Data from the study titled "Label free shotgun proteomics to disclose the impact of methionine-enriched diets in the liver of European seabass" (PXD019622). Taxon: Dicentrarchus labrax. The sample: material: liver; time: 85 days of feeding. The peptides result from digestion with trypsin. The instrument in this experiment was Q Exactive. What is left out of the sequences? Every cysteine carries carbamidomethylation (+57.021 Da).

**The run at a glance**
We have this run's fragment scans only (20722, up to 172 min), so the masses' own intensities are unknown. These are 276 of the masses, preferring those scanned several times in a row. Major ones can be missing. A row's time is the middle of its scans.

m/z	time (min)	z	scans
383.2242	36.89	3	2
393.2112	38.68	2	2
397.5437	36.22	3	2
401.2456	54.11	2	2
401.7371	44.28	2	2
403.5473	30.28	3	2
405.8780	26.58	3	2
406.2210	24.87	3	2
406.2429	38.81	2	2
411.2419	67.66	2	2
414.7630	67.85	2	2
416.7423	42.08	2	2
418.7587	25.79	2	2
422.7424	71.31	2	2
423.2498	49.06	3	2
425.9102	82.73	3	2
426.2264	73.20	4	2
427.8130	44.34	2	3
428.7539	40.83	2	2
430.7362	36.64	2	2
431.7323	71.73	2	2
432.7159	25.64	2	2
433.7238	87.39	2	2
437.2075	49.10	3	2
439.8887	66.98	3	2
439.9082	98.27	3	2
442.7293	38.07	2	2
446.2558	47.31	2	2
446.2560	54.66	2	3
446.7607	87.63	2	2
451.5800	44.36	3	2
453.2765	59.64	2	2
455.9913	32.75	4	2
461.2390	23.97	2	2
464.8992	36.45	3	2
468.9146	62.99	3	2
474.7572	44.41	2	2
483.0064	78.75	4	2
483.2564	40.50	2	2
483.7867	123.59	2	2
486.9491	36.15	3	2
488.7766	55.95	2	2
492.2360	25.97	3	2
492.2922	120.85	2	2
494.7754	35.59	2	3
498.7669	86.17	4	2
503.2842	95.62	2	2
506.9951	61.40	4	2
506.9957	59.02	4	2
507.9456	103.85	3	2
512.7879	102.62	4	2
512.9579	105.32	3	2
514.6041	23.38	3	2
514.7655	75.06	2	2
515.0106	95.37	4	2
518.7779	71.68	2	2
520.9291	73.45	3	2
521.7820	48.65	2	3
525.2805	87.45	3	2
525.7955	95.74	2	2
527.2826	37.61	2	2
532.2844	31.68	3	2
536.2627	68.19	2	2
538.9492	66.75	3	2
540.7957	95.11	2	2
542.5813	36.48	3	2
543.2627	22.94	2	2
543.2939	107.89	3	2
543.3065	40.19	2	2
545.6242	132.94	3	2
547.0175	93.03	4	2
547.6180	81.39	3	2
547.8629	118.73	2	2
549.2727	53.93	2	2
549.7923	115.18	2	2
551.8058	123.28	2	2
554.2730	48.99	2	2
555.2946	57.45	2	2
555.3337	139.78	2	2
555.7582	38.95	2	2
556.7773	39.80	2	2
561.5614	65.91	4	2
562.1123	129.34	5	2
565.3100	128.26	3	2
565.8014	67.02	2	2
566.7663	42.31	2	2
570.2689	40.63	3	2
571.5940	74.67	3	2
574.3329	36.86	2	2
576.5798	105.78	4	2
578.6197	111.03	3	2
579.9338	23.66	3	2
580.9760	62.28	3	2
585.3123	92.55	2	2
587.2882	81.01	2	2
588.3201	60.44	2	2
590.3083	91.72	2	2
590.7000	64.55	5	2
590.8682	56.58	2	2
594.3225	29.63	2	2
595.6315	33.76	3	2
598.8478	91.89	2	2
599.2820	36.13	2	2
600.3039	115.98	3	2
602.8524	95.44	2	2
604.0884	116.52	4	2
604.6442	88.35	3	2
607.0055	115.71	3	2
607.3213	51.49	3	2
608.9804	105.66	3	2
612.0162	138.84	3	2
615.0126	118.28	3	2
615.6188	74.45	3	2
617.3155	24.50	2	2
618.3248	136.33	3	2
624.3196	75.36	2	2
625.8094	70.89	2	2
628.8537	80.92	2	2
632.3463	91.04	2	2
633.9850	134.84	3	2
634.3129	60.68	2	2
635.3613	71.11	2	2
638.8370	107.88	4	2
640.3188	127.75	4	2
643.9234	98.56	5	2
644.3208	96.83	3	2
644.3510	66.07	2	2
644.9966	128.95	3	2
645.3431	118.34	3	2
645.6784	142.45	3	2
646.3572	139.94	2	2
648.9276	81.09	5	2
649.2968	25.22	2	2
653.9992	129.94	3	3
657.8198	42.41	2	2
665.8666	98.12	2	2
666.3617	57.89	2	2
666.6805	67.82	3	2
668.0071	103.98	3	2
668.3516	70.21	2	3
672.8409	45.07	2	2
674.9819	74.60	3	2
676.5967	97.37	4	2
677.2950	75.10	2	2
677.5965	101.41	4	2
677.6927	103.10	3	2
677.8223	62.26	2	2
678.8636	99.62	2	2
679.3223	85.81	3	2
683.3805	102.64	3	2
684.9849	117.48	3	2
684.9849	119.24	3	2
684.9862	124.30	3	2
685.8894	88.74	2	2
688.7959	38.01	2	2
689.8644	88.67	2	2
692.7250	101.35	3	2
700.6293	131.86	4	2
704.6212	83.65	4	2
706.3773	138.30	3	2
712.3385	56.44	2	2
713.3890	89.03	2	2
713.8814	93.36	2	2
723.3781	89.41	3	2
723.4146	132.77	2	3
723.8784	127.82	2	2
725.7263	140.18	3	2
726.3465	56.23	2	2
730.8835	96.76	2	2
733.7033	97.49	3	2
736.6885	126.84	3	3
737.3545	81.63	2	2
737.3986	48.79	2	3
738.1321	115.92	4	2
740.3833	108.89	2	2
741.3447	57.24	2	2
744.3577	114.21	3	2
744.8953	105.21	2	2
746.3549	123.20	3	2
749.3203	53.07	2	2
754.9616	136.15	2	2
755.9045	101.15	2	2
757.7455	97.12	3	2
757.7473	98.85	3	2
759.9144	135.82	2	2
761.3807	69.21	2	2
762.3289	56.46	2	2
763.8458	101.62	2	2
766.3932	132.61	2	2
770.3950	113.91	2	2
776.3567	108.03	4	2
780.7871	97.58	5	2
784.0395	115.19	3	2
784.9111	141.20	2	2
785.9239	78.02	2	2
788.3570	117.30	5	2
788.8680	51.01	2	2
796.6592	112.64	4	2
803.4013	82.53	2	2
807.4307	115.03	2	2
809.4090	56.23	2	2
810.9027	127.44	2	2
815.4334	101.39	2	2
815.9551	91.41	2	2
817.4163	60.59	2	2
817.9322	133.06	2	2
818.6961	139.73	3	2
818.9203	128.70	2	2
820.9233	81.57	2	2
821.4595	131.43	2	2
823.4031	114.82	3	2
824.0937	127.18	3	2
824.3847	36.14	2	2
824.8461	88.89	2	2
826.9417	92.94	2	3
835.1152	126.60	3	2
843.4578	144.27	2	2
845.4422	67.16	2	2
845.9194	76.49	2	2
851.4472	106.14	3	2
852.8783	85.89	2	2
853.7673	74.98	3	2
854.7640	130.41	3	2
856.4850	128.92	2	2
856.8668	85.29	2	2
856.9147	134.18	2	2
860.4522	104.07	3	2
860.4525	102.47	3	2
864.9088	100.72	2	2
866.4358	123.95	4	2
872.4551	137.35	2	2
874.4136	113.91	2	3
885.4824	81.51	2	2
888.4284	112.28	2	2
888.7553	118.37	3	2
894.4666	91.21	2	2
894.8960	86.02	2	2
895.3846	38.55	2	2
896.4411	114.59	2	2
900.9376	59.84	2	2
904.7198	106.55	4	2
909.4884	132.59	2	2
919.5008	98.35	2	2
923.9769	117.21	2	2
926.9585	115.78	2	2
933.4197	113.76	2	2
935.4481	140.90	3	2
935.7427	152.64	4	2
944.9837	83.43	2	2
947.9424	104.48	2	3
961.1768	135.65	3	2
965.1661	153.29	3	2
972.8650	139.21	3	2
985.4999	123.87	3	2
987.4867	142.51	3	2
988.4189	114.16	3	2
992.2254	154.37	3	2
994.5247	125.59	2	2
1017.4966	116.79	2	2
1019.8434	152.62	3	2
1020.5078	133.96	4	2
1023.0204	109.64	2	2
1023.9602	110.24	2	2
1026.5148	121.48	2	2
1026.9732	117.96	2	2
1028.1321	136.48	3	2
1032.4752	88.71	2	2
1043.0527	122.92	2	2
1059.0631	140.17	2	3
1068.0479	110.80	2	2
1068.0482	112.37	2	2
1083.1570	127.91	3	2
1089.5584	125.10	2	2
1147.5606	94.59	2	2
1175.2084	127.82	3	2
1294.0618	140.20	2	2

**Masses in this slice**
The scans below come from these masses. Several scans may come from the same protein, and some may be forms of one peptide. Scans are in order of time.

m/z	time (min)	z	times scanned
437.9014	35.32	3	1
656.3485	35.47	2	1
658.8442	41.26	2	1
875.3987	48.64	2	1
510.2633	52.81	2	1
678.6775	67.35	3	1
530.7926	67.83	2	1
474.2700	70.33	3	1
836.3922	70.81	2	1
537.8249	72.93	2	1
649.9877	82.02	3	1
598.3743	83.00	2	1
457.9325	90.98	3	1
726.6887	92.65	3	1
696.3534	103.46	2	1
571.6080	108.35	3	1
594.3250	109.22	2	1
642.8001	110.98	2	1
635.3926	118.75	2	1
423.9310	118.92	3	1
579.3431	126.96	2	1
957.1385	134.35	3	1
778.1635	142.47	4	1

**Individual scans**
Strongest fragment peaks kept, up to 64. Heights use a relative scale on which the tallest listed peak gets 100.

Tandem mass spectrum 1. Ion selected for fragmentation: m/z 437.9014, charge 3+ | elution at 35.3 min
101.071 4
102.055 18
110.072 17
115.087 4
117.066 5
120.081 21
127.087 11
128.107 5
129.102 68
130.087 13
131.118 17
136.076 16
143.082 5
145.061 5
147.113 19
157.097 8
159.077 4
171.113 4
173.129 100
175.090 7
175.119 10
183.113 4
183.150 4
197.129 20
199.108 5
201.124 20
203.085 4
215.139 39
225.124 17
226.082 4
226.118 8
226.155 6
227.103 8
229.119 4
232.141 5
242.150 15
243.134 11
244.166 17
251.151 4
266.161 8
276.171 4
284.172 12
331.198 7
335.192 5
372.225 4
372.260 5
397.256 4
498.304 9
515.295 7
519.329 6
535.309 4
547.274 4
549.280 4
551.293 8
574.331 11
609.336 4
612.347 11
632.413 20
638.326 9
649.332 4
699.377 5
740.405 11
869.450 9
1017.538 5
Annotation: {"y1": 147.113, "y2": 284.172, "y3": 397.256, "y4": 498.304, "y6": 740.405, "y7": 869.450, "b2": 201.124, "y1-H2O": 129.102, "y1-NH3": 130.087, "y2-H2O": 266.161, "y5-NH3": 609.336, "b2-H2O": 183.113, "a2": 173.129, "Q immonium": 101.071, "E immonium": 102.055, "H immonium": 110.072}
Leading candidate: SLELENQTLHK
Posterior probability: 99%
From: Eukaryotic translation elongation factor 1 delta a (guanine nucleotide exchange protein) (eef1da, A0A8C4HKS0)

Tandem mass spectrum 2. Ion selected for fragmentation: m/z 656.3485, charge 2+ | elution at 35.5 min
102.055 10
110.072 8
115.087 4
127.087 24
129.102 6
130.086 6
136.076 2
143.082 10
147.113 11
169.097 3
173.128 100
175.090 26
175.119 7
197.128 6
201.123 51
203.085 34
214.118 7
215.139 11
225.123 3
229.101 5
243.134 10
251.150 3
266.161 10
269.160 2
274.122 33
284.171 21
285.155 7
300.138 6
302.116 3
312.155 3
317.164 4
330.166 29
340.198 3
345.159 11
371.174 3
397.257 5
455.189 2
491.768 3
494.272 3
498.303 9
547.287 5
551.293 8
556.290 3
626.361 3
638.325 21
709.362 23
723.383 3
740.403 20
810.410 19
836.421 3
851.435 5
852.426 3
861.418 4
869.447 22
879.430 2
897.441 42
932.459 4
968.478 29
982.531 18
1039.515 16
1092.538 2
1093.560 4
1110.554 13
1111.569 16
Same neutral mass as scan 1, in a different charge state and at about the same time. Shared peaks include that scan's b2, y1, y2, y3, y4, y6 and y7.
Annotation: {"y1": 147.113, "y2": 284.171, "y3": 397.257, "y4": 498.303, "y5": 626.361, "y6": 740.403, "y7": 869.447, "y8": 982.531, "y8²⁺": 491.768, "y9": 1111.569, "y9²⁺": 556.290, "b2": 201.123, "b3": 330.166, "y1-H2O": 129.102, "y1-NH3": 130.086, "y2-H2O": 266.161, "y6-NH3": 723.383, "y7-H2O": 851.435, "y7-NH3": 852.426, "y9-H2O": 1093.560, "y9-H2O²⁺": 547.287, "b3-H2O": 312.155, "a2": 173.128, "int TL-H2O": 197.128, "int TL": 215.139, "int LE-H2O": 225.123, "int LE": 243.134, "int LH": 251.150, "E immonium": 102.055, "H immonium": 110.072}
Leading candidate: SLELENQTLHK
Posterior probability: 99%
From: Eukaryotic translation elongation factor 1 delta a (guanine nucleotide exchange protein) (eef1da, A0A8C4HKS0)

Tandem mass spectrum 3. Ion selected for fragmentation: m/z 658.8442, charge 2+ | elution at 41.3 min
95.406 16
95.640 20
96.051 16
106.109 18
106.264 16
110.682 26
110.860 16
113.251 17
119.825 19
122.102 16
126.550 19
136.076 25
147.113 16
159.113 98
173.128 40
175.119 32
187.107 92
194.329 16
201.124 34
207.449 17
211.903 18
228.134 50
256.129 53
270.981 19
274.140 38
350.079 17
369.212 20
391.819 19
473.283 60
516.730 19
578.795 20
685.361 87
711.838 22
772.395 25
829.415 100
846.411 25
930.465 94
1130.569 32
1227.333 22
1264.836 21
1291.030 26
Annotation: {"y1": 175.119, "y4": 473.283, "y6": 685.361, "y7": 772.395, "y8": 829.415, "y9": 930.465, "b2": 187.107, "b3": 274.140, "b3-H2O": 256.129, "b4-H2O": 369.212, "a2": 159.113, "int SL-CO": 173.128, "int SL": 201.124, "int VQ": 228.134}
Leading candidate: SVSLTGSPDAVQR
Posterior probability: 99%
From: K Homology domain-containing protein (A0A8P4KHU1)

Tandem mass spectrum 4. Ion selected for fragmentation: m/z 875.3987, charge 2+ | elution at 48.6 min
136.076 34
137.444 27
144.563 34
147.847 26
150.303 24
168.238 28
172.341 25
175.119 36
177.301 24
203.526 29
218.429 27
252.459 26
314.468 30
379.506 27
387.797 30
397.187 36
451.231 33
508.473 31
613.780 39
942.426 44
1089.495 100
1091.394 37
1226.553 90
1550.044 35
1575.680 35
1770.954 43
Annotation: {"y1": 175.119, "y8": 942.426, "y9": 1089.495, "y10": 1226.553, "y10²⁺": 613.780, "b14": 1575.680, "Y immonium": 136.076}
Leading candidate: GYGFVHFETHEAAER
Posterior probability: 90%
From: Polyadenylate-binding protein (LOC127366392, A0A8C4E863)

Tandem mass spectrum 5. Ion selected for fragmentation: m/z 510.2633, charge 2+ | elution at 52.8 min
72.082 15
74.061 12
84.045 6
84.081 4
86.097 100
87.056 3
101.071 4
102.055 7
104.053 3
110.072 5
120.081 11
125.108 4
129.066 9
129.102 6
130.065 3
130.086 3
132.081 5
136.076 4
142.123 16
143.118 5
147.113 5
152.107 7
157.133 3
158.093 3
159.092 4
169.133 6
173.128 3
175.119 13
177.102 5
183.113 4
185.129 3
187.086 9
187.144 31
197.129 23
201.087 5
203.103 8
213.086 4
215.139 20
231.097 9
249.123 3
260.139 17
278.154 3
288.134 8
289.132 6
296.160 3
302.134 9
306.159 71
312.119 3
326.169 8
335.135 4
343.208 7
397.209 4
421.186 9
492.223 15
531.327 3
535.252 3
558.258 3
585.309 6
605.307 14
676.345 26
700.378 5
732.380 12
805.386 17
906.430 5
Annotation: {"y1": 175.119, "y2": 306.159, "y3": 421.186, "y4": 492.223, "y5": 605.307, "y6": 676.345, "y7": 805.386, "y8": 906.430, "b2": 215.139, "y1-NH3": 158.093, "y2-NH3": 289.132, "b2-H2O": 197.129, "b3-H2O": 326.169, "b4-H2O": 397.209, "a2": 187.144, "int AL-CO": 157.133, "int AL": 185.129, "int EA": 201.087, "int TE-CO": 203.103, "int TE-H2O": 213.086, "int TE": 231.097, "int TEA": 302.134, "T immonium": 74.061, "E-H2O immonium": 84.045, "L/I immonium": 86.097, "E immonium": 102.055, "M immonium": 104.053}
Leading candidate: LTEALADMR
Posterior probability: 99%
From: Lamin B1 (lmnb1, A0A8P4JWV4)

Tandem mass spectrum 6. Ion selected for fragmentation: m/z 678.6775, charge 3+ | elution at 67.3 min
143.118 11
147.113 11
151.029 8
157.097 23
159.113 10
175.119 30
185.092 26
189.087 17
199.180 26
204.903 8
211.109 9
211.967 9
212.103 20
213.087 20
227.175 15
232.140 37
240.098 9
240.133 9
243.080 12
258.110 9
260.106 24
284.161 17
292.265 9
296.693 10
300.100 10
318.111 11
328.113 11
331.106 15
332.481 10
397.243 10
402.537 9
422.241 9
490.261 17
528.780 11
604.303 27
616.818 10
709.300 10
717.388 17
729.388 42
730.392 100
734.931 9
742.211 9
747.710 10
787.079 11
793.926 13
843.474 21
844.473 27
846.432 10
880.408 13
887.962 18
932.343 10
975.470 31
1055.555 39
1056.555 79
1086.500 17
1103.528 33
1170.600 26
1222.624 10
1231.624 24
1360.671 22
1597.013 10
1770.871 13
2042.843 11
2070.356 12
Annotation: {"y1": 175.119, "y4": 490.261, "y5": 604.303, "y6": 717.388, "y7": 846.432, "y8": 975.470, "y9": 1103.528, "y10": 1231.624, "y11": 1360.671, "y13²⁺": 793.926, "y15²⁺": 887.962, "b2": 260.106, "y9-NH3": 1086.500}
Leading candidate: VCSTLLEKQEELNSLDR
Posterior probability: 99%
From: Triokinase/FMN cyclase (tkfc, A0A8P4K830)

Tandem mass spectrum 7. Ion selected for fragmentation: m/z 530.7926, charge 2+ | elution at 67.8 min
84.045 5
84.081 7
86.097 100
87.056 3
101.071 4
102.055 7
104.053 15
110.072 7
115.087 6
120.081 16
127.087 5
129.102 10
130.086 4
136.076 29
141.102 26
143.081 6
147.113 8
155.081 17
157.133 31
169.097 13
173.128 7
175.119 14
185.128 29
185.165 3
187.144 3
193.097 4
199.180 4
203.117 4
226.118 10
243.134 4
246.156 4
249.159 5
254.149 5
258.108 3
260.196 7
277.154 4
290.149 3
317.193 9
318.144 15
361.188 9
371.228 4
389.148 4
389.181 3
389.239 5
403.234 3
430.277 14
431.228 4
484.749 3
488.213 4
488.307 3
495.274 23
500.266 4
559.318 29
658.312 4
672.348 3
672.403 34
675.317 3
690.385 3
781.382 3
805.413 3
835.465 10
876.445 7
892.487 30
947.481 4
Annotation: {"y1": 175.119, "y2": 246.156, "y3": 317.193, "y4": 430.277, "y5": 559.318, "y6": 672.403, "y7": 835.465, "y8": 892.487, "y9²⁺": 495.274, "b2": 169.097, "b3": 226.118, "b4": 389.181, "a2": 141.102, "a4": 361.188, "int AA-CO": 115.087, "int PG-CO": 127.087, "int AA": 143.081, "int PG": 155.081, "int LA-CO": 157.133, "int LA": 185.128, "int LE": 243.134, "int YL-CO": 249.159, "int YL": 277.154, "int PGY": 318.144, "int PGYL": 431.228, "E-H2O immonium": 84.045, "L/I immonium": 86.097, "E immonium": 102.055, "Y immonium": 136.076}
Leading candidate: APGYLELAAR
Posterior probability: 99%
From: Acyl-CoA dehydrogenase family member 11 (A0A8C4HCT3)

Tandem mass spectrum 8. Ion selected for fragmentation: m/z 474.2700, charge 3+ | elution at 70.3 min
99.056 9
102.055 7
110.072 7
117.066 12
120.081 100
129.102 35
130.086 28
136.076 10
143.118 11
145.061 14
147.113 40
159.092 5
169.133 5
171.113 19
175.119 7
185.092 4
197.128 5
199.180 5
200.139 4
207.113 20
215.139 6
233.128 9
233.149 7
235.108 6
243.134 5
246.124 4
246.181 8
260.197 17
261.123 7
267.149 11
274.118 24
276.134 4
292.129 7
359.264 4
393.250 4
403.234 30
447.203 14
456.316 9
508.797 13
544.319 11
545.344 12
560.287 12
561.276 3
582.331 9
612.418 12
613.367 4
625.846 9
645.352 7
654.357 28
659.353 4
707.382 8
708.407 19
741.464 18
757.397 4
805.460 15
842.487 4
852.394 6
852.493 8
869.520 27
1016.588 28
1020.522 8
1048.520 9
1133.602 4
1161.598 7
Annotation: {"y1": 147.113, "y2": 260.197, "y3": 359.264, "y4": 456.316, "y5": 612.418, "y6": 741.464, "y7": 869.520, "y8": 1016.588, "y8²⁺": 508.797, "y9²⁺": 582.331, "y10²⁺": 625.846, "y11²⁺": 654.357, "b2": 171.113, "b10": 1161.598, "y1-H2O": 129.102, "y1-NH3": 130.086, "y7-NH3": 852.493, "y11-H2O²⁺": 645.352, "a2": 143.118, "a10": 1133.602, "int GS-CO": 117.066, "int GS": 145.061, "int PV-CO": 169.133, "int PV": 197.128, "int SF-CO": 207.113, "int SF": 235.108, "int GSF-H2O": 274.118, "int FQ": 276.134, "int GSF": 292.129, "int FQER": 561.276, "E immonium": 102.055, "F immonium": 120.081}
Leading candidate: IGSFFQERPVLK
Posterior probability: 99%
From: Acyl-CoA dehydrogenase family member 11 (A0A8C4HCT3)

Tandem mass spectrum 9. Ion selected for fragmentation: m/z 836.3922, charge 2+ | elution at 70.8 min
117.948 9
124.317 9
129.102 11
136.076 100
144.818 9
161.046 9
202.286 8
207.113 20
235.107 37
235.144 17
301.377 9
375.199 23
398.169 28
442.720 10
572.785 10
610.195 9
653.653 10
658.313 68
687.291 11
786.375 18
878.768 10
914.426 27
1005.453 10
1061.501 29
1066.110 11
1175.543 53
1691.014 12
Annotation: {"y3": 375.199, "y6": 658.313, "y7": 786.375, "y8": 914.426, "y9": 1061.501, "y10": 1175.543, "b2": 235.107, "b3": 398.169, "a2": 207.113, "Y immonium": 136.076}
Leading candidate: YAYVNFQQPADAER
Posterior probability: 99%
From: Polyadenylate-binding protein (LOC127366392, A0A8C4E863)

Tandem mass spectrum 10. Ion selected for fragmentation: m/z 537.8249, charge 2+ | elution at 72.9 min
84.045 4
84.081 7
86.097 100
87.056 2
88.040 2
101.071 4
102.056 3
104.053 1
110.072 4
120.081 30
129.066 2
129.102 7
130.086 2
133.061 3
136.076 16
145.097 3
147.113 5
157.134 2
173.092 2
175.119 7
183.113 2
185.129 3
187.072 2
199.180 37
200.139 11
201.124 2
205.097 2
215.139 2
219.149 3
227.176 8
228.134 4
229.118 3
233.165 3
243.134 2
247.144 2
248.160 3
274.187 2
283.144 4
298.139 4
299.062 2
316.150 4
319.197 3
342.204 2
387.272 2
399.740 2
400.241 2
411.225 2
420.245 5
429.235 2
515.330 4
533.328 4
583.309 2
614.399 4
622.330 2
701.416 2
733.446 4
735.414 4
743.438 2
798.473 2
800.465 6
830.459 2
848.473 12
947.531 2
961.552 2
Annotation: {"y1": 147.113, "y2": 248.160, "y3": 319.197, "y4": 420.245, "y5": 533.328, "y7": 733.446, "y8": 848.473, "y9": 961.552, "b2": 227.176, "b3": 342.204, "b4": 429.235, "y1-H2O": 129.102, "y1-NH3": 130.086, "y8-H2O": 830.459, "b4-H2O": 411.225, "a2": 199.180, "int TA-CO": 145.097, "int TA": 173.092, "int SI-H2O": 183.113, "int SI": 201.124, "int LT": 215.139, "int ID": 229.118, "int IDS-H2O": 298.139, "int IDS": 316.150, "K-NH3 immonium": 84.081, "L/I immonium": 86.097, "D immonium": 88.040}
Leading candidate: IIDSILTATK
Posterior probability: 99%
From: CMP-N-acetylneuraminate-beta-1,4-galactoside alpha-2,3-sialyltransferase (st3gal3b, A0A8C4EPT1)

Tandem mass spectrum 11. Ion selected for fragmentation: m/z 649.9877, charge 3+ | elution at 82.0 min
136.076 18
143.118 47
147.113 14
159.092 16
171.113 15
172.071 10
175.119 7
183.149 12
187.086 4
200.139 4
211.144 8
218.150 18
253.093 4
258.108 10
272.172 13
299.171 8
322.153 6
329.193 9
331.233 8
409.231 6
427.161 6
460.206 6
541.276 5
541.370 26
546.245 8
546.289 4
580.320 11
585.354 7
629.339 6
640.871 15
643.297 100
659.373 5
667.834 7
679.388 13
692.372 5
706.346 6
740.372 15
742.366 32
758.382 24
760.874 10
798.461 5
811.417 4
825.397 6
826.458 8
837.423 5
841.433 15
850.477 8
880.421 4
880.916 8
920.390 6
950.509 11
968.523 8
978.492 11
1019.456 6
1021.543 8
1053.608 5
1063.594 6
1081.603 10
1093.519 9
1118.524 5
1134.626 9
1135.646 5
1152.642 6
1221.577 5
Annotation: {"y1": 175.119, "y3": 329.193, "y5": 546.245, "y6": 643.297, "y6²⁺": 322.153, "y7": 742.366, "y8": 841.433, "y9": 978.492, "y10": 1093.519, "y11": 1221.577, "y12²⁺": 667.834, "y13²⁺": 760.874, "y14²⁺": 825.397, "b2": 171.113, "b3": 299.171, "y15-H2O²⁺": 880.421, "y15-NH3²⁺": 880.916, "b7-H2O": 837.423, "a2": 143.118, "int DH": 253.093, "int QE": 258.108, "W immonium": 159.092}
Leading candidate: AVQEWLQDHVVPGCPGR
Posterior probability: 99%
From: Triokinase/FMN cyclase (tkfc, A0A8P4K830)

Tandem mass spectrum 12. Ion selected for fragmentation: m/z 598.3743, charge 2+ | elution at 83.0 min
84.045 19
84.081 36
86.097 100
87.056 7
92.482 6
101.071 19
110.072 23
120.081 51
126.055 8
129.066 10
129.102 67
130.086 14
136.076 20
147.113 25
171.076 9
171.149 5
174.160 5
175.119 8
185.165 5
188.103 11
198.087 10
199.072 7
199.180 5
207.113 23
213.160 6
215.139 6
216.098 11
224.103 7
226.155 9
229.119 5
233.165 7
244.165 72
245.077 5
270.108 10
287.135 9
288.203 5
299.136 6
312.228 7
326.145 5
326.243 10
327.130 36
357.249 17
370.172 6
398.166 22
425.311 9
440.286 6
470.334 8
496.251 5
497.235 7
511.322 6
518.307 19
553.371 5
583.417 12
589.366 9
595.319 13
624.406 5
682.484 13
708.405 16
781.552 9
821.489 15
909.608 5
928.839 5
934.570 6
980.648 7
Annotation: {"y1": 147.113, "y2": 244.165, "y3": 357.249, "y4": 470.334, "y5": 583.417, "y6": 682.484, "y7": 781.552, "y9": 909.608, "y10": 980.648, "b2": 216.098, "b3": 287.135, "y1-H2O": 129.102, "y1-NH3": 130.086, "y2-H2O": 226.155, "b2-H2O": 198.087, "b2-NH3": 199.072, "b3-NH3": 270.108, "b4-H2O": 326.145, "b4-NH3": 327.130, "b5-NH3": 398.166, "b6-H2O": 496.251, "b6-NH3": 497.235, "b7-H2O": 595.319, "b8-H2O": 708.405, "b9-H2O": 821.489, "b10-H2O": 934.570, "a1": 101.071, "a2": 188.103, "p-H2O²⁺": 589.366, "int AG": 129.066, "int VI-CO": 185.165, "int VI": 213.160, "int VVI": 312.228, "int VII": 326.243, "int VVII": 425.311, "Q-NH3 immonium": 84.045, "K-NH3 immonium": 84.081, "L/I immonium": 86.097}
Leading candidate: QSAGAVVIILPK
Posterior probability: 99%
From: BOS complex subunit NCLN (ncln, A0A8P4GIH9)

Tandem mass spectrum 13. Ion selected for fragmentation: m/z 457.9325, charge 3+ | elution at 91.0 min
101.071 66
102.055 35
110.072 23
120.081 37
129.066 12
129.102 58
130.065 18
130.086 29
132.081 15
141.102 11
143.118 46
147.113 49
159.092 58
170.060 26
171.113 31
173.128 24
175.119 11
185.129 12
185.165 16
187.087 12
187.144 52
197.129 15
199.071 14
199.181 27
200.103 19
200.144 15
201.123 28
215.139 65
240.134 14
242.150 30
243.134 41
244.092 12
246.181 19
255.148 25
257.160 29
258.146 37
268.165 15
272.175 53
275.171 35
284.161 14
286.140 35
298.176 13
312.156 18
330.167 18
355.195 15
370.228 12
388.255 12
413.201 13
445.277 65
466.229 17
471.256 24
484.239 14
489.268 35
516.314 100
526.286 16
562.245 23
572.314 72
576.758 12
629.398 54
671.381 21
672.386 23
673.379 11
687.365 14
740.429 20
Annotation: {"y1": 147.113, "y2": 275.171, "y3": 388.255, "y4": 445.277, "y5": 516.314, "y6": 629.398, "b2": 243.134, "b3": 330.167, "y1-H2O": 129.102, "y1-NH3": 130.086, "y2-H2O": 257.160, "y2-NH3": 258.146, "y7-NH3": 740.429, "b3-H2O": 312.156, "b5-H2O": 526.286, "a2": 215.139, "int LAG": 242.150, "Q immonium": 101.071, "E immonium": 102.055}
Leading candidate: IESLTAQLAGLQK
Posterior probability: 99%
From: Lamin B1 (lmnb1, A0A8P4JWV4)

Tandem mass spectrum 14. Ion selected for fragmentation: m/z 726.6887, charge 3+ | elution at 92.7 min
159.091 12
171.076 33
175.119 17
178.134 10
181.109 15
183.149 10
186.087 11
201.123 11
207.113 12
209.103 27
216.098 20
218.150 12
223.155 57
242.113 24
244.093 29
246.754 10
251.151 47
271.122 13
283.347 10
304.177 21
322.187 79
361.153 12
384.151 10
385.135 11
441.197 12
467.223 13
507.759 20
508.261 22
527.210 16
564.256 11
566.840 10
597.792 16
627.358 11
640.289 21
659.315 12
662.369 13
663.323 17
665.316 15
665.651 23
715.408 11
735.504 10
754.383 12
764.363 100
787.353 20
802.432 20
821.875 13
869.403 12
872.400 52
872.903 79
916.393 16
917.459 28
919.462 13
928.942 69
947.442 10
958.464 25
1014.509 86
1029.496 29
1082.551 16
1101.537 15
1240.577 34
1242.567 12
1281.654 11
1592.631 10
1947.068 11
Annotation: {"y1": 175.119, "y5": 640.289, "y6": 787.353, "y7": 916.393, "y10": 1240.577, "y12²⁺": 764.363, "y13²⁺": 821.875, "y14²⁺": 872.400, "y15²⁺": 928.942, "y16³⁺": 665.316, "b3": 322.187, "b3-H2O": 304.177, "int HLTD": 467.223, "y16³⁺ iso1": 665.651, "y14²⁺ iso1": 872.903}
Leading candidate: LAHLTDMRPNLEFYNMGR
Posterior probability: 99%
From: Carboxymuconolactone decarboxylase-like domain-containing protein (si:ch211-175m2.5, A0A8C4F960)

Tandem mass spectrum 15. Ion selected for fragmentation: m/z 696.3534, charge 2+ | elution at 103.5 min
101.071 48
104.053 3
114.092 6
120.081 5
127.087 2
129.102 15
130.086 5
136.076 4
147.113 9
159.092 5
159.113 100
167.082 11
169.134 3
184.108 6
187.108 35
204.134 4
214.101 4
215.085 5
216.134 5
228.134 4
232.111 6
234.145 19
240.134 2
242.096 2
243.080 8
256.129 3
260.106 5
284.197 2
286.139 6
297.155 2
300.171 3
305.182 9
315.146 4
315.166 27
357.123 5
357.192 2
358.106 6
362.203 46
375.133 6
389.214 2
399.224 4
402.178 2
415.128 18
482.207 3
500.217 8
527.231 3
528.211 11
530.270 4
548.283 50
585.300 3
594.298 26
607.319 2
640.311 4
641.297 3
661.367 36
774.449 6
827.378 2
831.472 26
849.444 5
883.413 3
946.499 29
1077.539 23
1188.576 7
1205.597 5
Annotation: {"y1": 147.113, "y2": 234.145, "y3": 305.182, "y4": 362.203, "y5": 548.283, "y6": 661.367, "y7": 774.449, "y8": 831.472, "y9": 946.499, "y10": 1077.539, "y11": 1205.597, "b2": 187.108, "b3": 315.166, "y1-H2O": 129.102, "y1-NH3": 130.086, "y2-H2O": 216.134, "y5-H2O": 530.270, "y11-NH3": 1188.576, "y11-H2O²⁺": 594.298, "b3-H2O": 297.155, "a2": 159.113, "int VQ": 228.134, "int QM-CO": 232.111, "int QM": 260.106, "int GLL": 284.197, "int DGL": 286.139, "int LW": 300.171, "int WGA": 315.146, "int LWG": 357.192, "int QMD": 375.133, "int DGLL": 399.224, "int WGAS": 402.178, "Q immonium": 101.071, "M immonium": 104.053, "W immonium": 159.092}
Leading candidate: SVQMDGLLWGASK
Posterior probability: 99%
From: Eukaryotic translation elongation factor 1 delta a (guanine nucleotide exchange protein) (eef1da, A0A8C4HKS0)

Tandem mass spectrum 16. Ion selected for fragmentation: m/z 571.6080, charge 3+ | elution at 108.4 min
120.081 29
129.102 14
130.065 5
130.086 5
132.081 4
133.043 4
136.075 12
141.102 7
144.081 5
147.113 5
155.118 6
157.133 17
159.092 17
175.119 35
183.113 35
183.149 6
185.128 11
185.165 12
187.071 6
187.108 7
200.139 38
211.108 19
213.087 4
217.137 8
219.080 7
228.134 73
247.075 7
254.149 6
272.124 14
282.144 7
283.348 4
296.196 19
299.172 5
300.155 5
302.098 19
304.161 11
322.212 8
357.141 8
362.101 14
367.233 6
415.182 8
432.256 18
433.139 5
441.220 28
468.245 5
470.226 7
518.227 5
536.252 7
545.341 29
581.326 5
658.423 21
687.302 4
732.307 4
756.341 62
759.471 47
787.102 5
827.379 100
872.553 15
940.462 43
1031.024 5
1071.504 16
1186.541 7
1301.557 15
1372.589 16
Annotation: {"y1": 175.119, "y2": 304.161, "y3": 441.220, "y5": 756.341, "y6": 827.379, "y7": 940.462, "y8": 1071.504, "y8²⁺": 536.252, "y10": 1301.557, "y11": 1372.589, "b2": 228.134, "b2-NH3": 211.108, "a2": 200.139, "int LA-CO": 157.133, "int LA": 185.128, "int AD": 187.071, "int DM-CO": 219.080, "int DM": 247.075, "int NLA": 299.172, "int LAD": 300.155, "int ADD": 302.098, "int DDM": 362.101, "int LADD": 415.182, "int ADDM": 433.139, "W immonium": 159.092}
Leading candidate: INLADDMLAWEHER
Posterior probability: 99%
From: BOS complex subunit NCLN (ncln, A0A8P4GIH9)

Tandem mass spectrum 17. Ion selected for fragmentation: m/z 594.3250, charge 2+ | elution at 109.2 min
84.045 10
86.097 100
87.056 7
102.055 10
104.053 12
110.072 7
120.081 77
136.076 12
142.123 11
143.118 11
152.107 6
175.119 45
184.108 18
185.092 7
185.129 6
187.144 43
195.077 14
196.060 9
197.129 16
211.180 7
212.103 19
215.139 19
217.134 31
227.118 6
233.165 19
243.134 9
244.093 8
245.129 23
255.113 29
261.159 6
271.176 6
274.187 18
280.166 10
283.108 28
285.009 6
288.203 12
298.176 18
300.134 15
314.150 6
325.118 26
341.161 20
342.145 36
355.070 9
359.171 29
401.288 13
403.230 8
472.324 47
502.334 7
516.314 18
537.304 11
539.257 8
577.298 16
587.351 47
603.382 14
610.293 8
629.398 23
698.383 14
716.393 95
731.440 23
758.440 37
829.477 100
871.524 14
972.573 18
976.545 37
Annotation: {"y1": 175.119, "y2": 288.203, "y3": 401.288, "y4": 472.324, "y5": 587.351, "y6": 716.393, "y7": 829.477, "y8": 976.545, "y9²⁺": 537.304, "b2": 212.103, "b3": 359.171, "y2-NH3": 271.176, "y6-H2O": 698.383, "b2-NH3": 195.077, "b3-H2O": 341.161, "b3-NH3": 342.145, "a1": 87.056, "a2": 184.108, "int AL": 185.129, "int LE-CO": 215.139, "int PF-CO": 217.134, "int FL-CO": 233.165, "int LE": 243.134, "int PF": 245.129, "int FL": 261.159, "E-H2O immonium": 84.045, "L/I immonium": 86.097, "E immonium": 102.055, "F immonium": 120.081}
Leading candidate: NPFLEDALLR
Posterior probability: 99%
From: Acyl-CoA dehydrogenase family member 11 (A0A8C4HCT3)

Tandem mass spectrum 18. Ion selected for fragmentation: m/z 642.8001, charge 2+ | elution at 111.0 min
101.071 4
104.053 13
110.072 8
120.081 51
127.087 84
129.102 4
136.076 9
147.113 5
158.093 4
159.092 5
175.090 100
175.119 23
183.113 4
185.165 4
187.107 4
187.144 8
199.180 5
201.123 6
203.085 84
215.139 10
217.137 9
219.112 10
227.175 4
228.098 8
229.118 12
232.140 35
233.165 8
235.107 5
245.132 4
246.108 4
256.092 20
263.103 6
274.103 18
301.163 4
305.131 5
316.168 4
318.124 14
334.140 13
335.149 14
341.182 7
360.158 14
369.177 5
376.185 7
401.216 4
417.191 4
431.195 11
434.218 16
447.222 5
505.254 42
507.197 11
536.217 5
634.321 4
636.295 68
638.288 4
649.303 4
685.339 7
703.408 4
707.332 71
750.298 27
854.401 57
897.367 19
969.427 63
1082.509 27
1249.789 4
Annotation: {"y1": 175.119, "y2": 335.149, "y3": 434.218, "y4": 505.254, "y5": 636.295, "y6": 707.332, "y7": 854.401, "y8": 969.427, "y9": 1082.509, "b2": 203.085, "b3": 316.168, "b4": 431.195, "b6": 649.303, "y1-NH3": 158.093, "y2-NH3": 318.124, "y3-NH3": 417.191, "a2": 175.090, "int LD-CO": 201.123, "int ML-CO": 217.137, "int FA": 219.112, "int LD": 229.118, "int DF-CO": 235.107, "int ML": 245.132, "int DF": 263.103, "int DFA": 334.140, "int MLD": 360.158, "int LDF": 376.185, "int LDFA": 447.222, "M immonium": 104.053, "F immonium": 120.081}
Leading candidate: AMLDFAMAVCR
Posterior probability: 99%
From: Carboxymuconolactone decarboxylase-like domain-containing protein (si:ch211-175m2.5, A0A8C4F960)

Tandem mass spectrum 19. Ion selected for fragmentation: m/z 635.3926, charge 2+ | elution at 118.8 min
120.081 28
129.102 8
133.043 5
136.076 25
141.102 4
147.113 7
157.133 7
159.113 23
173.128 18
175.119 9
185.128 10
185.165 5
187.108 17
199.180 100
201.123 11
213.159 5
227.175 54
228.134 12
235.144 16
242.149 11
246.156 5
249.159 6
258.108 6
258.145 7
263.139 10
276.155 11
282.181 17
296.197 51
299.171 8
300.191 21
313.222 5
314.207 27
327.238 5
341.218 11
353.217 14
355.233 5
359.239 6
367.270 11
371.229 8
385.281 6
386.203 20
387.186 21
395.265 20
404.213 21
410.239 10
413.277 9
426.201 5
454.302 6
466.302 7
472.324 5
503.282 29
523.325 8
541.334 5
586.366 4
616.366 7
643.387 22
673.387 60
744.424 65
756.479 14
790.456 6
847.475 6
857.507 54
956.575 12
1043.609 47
Annotation: {"y1": 147.113, "y2": 276.155, "y3": 404.213, "y4": 503.282, "y5": 616.366, "y6": 673.387, "y7": 744.424, "y8": 857.507, "y9": 956.575, "y10": 1043.609, "b2": 227.175, "b3": 314.207, "b4": 413.277, "y1-H2O": 129.102, "y2-H2O": 258.145, "y3-H2O": 386.203, "y3-NH3": 387.186, "b3-H2O": 296.197, "b4-H2O": 395.265, "a2": 199.180, "a4": 385.281, "int LA-CO": 157.133, "int SV-CO": 159.113, "int LS-CO": 173.128, "int LA": 185.128, "int VL-CO": 185.165, "int SV": 187.108, "int LS": 201.123, "int VL": 213.159, "int VQ": 228.134, "int LAG": 242.149, "int QE": 258.108, "int LSV-H2O": 282.181, "int LSV": 300.191, "int LVQ": 341.218, "int LAGL": 355.233, "int SVLA": 371.229}
Leading candidate: LLSVLAGLVQEK
Posterior probability: 99%
From: Triokinase/FMN cyclase (tkfc, A0A8P4K830)
Further peaks fit a co-eluting peptide: YVYITGCDSGFGNLLAR, charge 3, m/z 635.98; its peaks: y1 175.119, y2 246.156, b2 263.139, y3 359.239, b3 426.201, y4 472.324, y5 586.366, y6 643.387, y7 790.456, y8 847.475

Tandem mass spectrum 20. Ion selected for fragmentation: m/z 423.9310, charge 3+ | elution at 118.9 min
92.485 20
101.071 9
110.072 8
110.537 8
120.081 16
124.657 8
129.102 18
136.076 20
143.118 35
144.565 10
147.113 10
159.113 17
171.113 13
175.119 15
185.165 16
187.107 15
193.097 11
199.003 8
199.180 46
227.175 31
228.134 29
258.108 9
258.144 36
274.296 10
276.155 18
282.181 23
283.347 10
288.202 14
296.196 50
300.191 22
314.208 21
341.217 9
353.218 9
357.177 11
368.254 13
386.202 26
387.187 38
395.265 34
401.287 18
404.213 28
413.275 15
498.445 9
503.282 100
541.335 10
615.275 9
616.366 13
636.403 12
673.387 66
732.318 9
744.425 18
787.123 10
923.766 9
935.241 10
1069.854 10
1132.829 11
The same neutral mass as scan 19, at another charge and at about the same time. The peaks in common include scan 19's b4, y1, y2, y3, y4, y5, y6 and y7.
Annotation: {"y1": 147.113, "y2": 276.155, "y3": 404.213, "y4": 503.282, "y5": 616.366, "y6": 673.387, "y7": 744.425, "b2": 227.175, "b3": 314.208, "b4": 413.275, "y1-H2O": 129.102, "y2-H2O": 258.144, "y3-H2O": 386.202, "y3-NH3": 387.187, "b3-H2O": 296.196, "b4-H2O": 395.265, "b7-H2O": 636.403, "a2": 199.180, "int GL-CO": 143.118, "int SV-CO": 159.113, "int GL": 171.113, "int SV": 187.107, "int VQ": 228.134, "int QE": 258.108, "int LSV-H2O": 282.181, "int LSV": 300.191, "int LVQ": 341.217, "int VQE": 357.177, "Q immonium": 101.071}
Leading candidate: LLSVLAGLVQEK
Posterior probability: 99%
From: Triokinase/FMN cyclase (tkfc, A0A8P4K830)

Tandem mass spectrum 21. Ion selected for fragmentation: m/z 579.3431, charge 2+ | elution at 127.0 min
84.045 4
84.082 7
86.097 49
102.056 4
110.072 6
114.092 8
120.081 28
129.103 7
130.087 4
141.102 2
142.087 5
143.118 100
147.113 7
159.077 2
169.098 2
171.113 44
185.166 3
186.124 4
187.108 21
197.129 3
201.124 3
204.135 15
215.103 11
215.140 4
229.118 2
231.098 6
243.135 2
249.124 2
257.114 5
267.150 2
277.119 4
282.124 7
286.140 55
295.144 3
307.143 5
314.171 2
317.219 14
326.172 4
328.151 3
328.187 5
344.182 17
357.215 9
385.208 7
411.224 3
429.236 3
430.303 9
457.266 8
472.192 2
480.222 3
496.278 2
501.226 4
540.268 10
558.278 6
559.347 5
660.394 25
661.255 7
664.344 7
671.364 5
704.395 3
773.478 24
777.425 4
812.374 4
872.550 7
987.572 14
Annotation: {"y1": 147.113, "y2": 204.135, "y3": 317.219, "y4": 430.303, "y5": 559.347, "y6": 660.394, "y7": 773.478, "y8": 872.550, "y9": 987.572, "b2": 171.113, "b3": 286.140, "b4": 385.208, "y1-H2O": 129.103, "y1-NH3": 130.087, "y2-H2O": 186.124, "y2-NH3": 187.108, "a2": 143.118, "a4": 357.215, "int IT-H2O": 197.129, "int VD": 215.103, "int IT": 215.140, "int TE": 231.098, "int EL": 243.135, "int VDV": 314.171, "int ITE-H2O": 326.172, "int DVI": 328.187, "int ITE": 344.182, "int DVIT": 429.236, "int ITEL": 457.266, "E-H2O immonium": 84.045, "K-NH3 immonium": 84.082, "L/I immonium": 86.097, "E immonium": 102.056}
Leading candidate: AVDVITELLGK
Posterior probability: 99%
From: Secernin 3 (scrn3, A0A8C4IXU8)

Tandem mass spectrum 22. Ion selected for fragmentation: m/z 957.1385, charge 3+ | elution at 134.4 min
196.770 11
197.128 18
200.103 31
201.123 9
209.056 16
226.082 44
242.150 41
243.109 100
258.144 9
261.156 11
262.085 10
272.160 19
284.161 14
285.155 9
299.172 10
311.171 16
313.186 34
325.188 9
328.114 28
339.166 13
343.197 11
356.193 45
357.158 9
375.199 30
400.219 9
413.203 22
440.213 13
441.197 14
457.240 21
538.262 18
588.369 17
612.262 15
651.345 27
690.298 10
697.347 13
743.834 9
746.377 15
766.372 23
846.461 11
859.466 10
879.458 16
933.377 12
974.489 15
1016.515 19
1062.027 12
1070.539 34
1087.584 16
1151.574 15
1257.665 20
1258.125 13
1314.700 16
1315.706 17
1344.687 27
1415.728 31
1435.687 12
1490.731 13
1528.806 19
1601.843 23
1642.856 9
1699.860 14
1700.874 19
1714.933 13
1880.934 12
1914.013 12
Annotation: {"y2": 261.156, "y3": 375.199, "y4": 538.262, "y5": 651.345, "y6": 766.372, "y7": 879.458, "y8": 1016.515, "y10": 1257.665, "y11": 1344.687, "y12": 1415.728, "y13": 1528.806, "y14": 1642.856, "y15": 1699.860, "y19²⁺": 1070.539, "b2": 243.109, "b3": 356.193, "b4": 457.240, "y19-NH3²⁺": 1062.027, "b2-NH3": 226.082, "b3-NH3": 339.166, "b4-NH3": 440.213, "int SL": 201.123, "int TC": 262.085, "int LAS": 272.160, "int IGN": 285.155, "int NLA": 299.172, "int QLT-H2O": 325.188, "int PDD": 328.114, "int QLT": 343.197, "int ASLQ": 400.219, "int LPDD": 441.197, "int PDDIGN": 612.262, "y15 iso1": 1700.874}
Leading candidate: NQLTCLPDDIGNLASLQHLDLYNNK
Posterior probability: 90%
From: Leucine-rich repeat-containing protein 59 (lrrc59, A0A8P4G9U0)
Further peaks fit a co-eluting peptide: AAVAQSAQNLAQISDLQAQLEEALKEK, charge 3, m/z 956.51; its peaks: b3 242.150, b4 313.186, y5 588.369, y7 846.461, y14 1601.843, y17 1914.013

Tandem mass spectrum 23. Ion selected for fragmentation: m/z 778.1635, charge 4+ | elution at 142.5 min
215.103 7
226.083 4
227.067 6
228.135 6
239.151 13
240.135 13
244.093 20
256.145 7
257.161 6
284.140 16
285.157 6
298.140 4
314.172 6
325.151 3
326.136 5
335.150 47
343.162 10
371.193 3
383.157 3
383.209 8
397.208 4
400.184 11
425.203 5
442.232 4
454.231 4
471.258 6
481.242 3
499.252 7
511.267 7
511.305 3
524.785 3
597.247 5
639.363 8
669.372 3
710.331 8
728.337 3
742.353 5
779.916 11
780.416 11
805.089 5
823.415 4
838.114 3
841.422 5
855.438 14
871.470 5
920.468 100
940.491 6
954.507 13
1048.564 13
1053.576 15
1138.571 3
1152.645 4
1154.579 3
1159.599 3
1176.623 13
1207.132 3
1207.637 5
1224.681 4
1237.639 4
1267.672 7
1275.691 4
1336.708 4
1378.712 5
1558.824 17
Annotation: {"y2": 335.150, "y4": 597.247, "y5": 710.331, "y6": 823.415, "y7": 920.468, "y8": 1048.564, "y8²⁺": 524.785, "y9": 1176.623, "y10": 1275.691, "y12": 1558.824, "y12²⁺": 779.916, "y20²⁺": 1207.132, "y20³⁺": 805.089, "y21³⁺": 838.114, "b3": 285.157, "b4": 400.184, "b5": 499.252, "y9-NH3": 1159.599, "b4-NH3": 383.157, "b5-H2O": 481.242, "a3": 257.161, "a5": 471.258, "int DV": 215.103, "int VQ": 228.135, "int QD": 244.093, "int PW-CO": 256.145, "int PW": 284.140, "int DVV": 314.172, "int VQD": 343.162, "int PWV": 383.209, "int VQDV": 442.232, "int PWVQ": 511.267, "int HFLI": 511.305, "int PWVQK": 639.363, "y12²⁺ iso1": 780.416, "y20²⁺ iso1": 1207.637}
Leading candidate: GVQDVVVGEGTHFLIPWVQKPIIFDCR
Posterior probability: 99%
From: Prohibitin (A0A8P4G4F4)

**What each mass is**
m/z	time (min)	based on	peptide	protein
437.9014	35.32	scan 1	SLELENQTLHK	eef1da
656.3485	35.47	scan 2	SLELENQTLHK	eef1da
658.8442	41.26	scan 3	SVSLTGSPDAVQR	K Homology domain-containing protein (A0A8P4KHU1)
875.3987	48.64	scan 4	GYGFVHFETHEAAER	Polyadenylate-binding protein (A0A8C4E863)
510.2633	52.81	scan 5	LTEALADMR	lmnb1
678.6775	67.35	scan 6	VCSTLLEKQEELNSLDR	tkfc
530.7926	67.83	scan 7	APGYLELAAR	Acyl-CoA dehydrogenase family member 11 (A0A8C4HCT3)
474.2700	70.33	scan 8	IGSFFQERPVLK	Acyl-CoA dehydrogenase family member 11 (A0A8C4HCT3)
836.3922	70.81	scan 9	YAYVNFQQPADAER	Polyadenylate-binding protein (A0A8C4E863)
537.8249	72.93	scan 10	IIDSILTATK	st3gal3b
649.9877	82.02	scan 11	AVQEWLQDHVVPGCPGR	tkfc
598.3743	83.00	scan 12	QSAGAVVIILPK	ncln
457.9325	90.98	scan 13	IESLTAQLAGLQK	lmnb1
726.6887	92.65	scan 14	LAHLTDMRPNLEFYNMGR	si:ch211-175m2.5
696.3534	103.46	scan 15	SVQMDGLLWGASK	eef1da
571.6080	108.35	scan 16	INLADDMLAWEHER	ncln
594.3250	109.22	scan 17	NPFLEDALLR	Acyl-CoA dehydrogenase family member 11 (A0A8C4HCT3)
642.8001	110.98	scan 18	AMLDFAMAVCR	si:ch211-175m2.5
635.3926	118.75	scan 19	LLSVLAGLVQEK	tkfc
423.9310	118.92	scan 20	LLSVLAGLVQEK	tkfc
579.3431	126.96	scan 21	AVDVITELLGK	scrn3
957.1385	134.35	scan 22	NQLTCLPDDIGNLASLQHLDLYNNK	lrrc59
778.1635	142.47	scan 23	GVQDVVVGEGTHFLIPWVQKPIIFDCR	Prohibitin (A0A8P4G4F4)

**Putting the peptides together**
- Scans 1, 2 and 15: 2 peptides of Eukaryotic translation elongation factor 1 delta a (guanine nucleotide exchange protein) (eef1da, A0A8C4HKS0). These scans cover residues 267-277 and 391-403 of its 452 residues.
- Scans 4 and 9: 2 peptides of Polyadenylate-binding protein (LOC127366392, A0A8C4E863). These scans cover residues 54-67 and 139-153 of its 634 residues.
- Scans 5 and 13: 2 peptides of Lamin B1 (lmnb1, A0A8P4JWV4). These scans cover residues 239-247 and 297-309 of its 584 residues.
- Scans 6, 11, 19 and 20: 3 peptides of Triokinase/FMN cyclase (tkfc, A0A8P4K830). These scans cover residues 382-398 and 415-443 of its 580 residues.
- Scans 7, 8 and 17: 3 peptides of Acyl-CoA dehydrogenase family member 11 (A0A8C4HCT3). These scans cover residues 55-76 and 548-557 of its 625 residues.
- Scans 12 and 16: 2 peptides of BOS complex subunit NCLN (ncln, A0A8P4GIH9). These scans cover residues 100-111 and 358-371 of its 576 residues.
- Scans 14 and 18: 2 peptides of Carboxymuconolactone decarboxylase-like domain-containing protein (si:ch211-175m2.5, A0A8C4F960). These scans cover residues 171-181 and 219-236 of its 251 residues.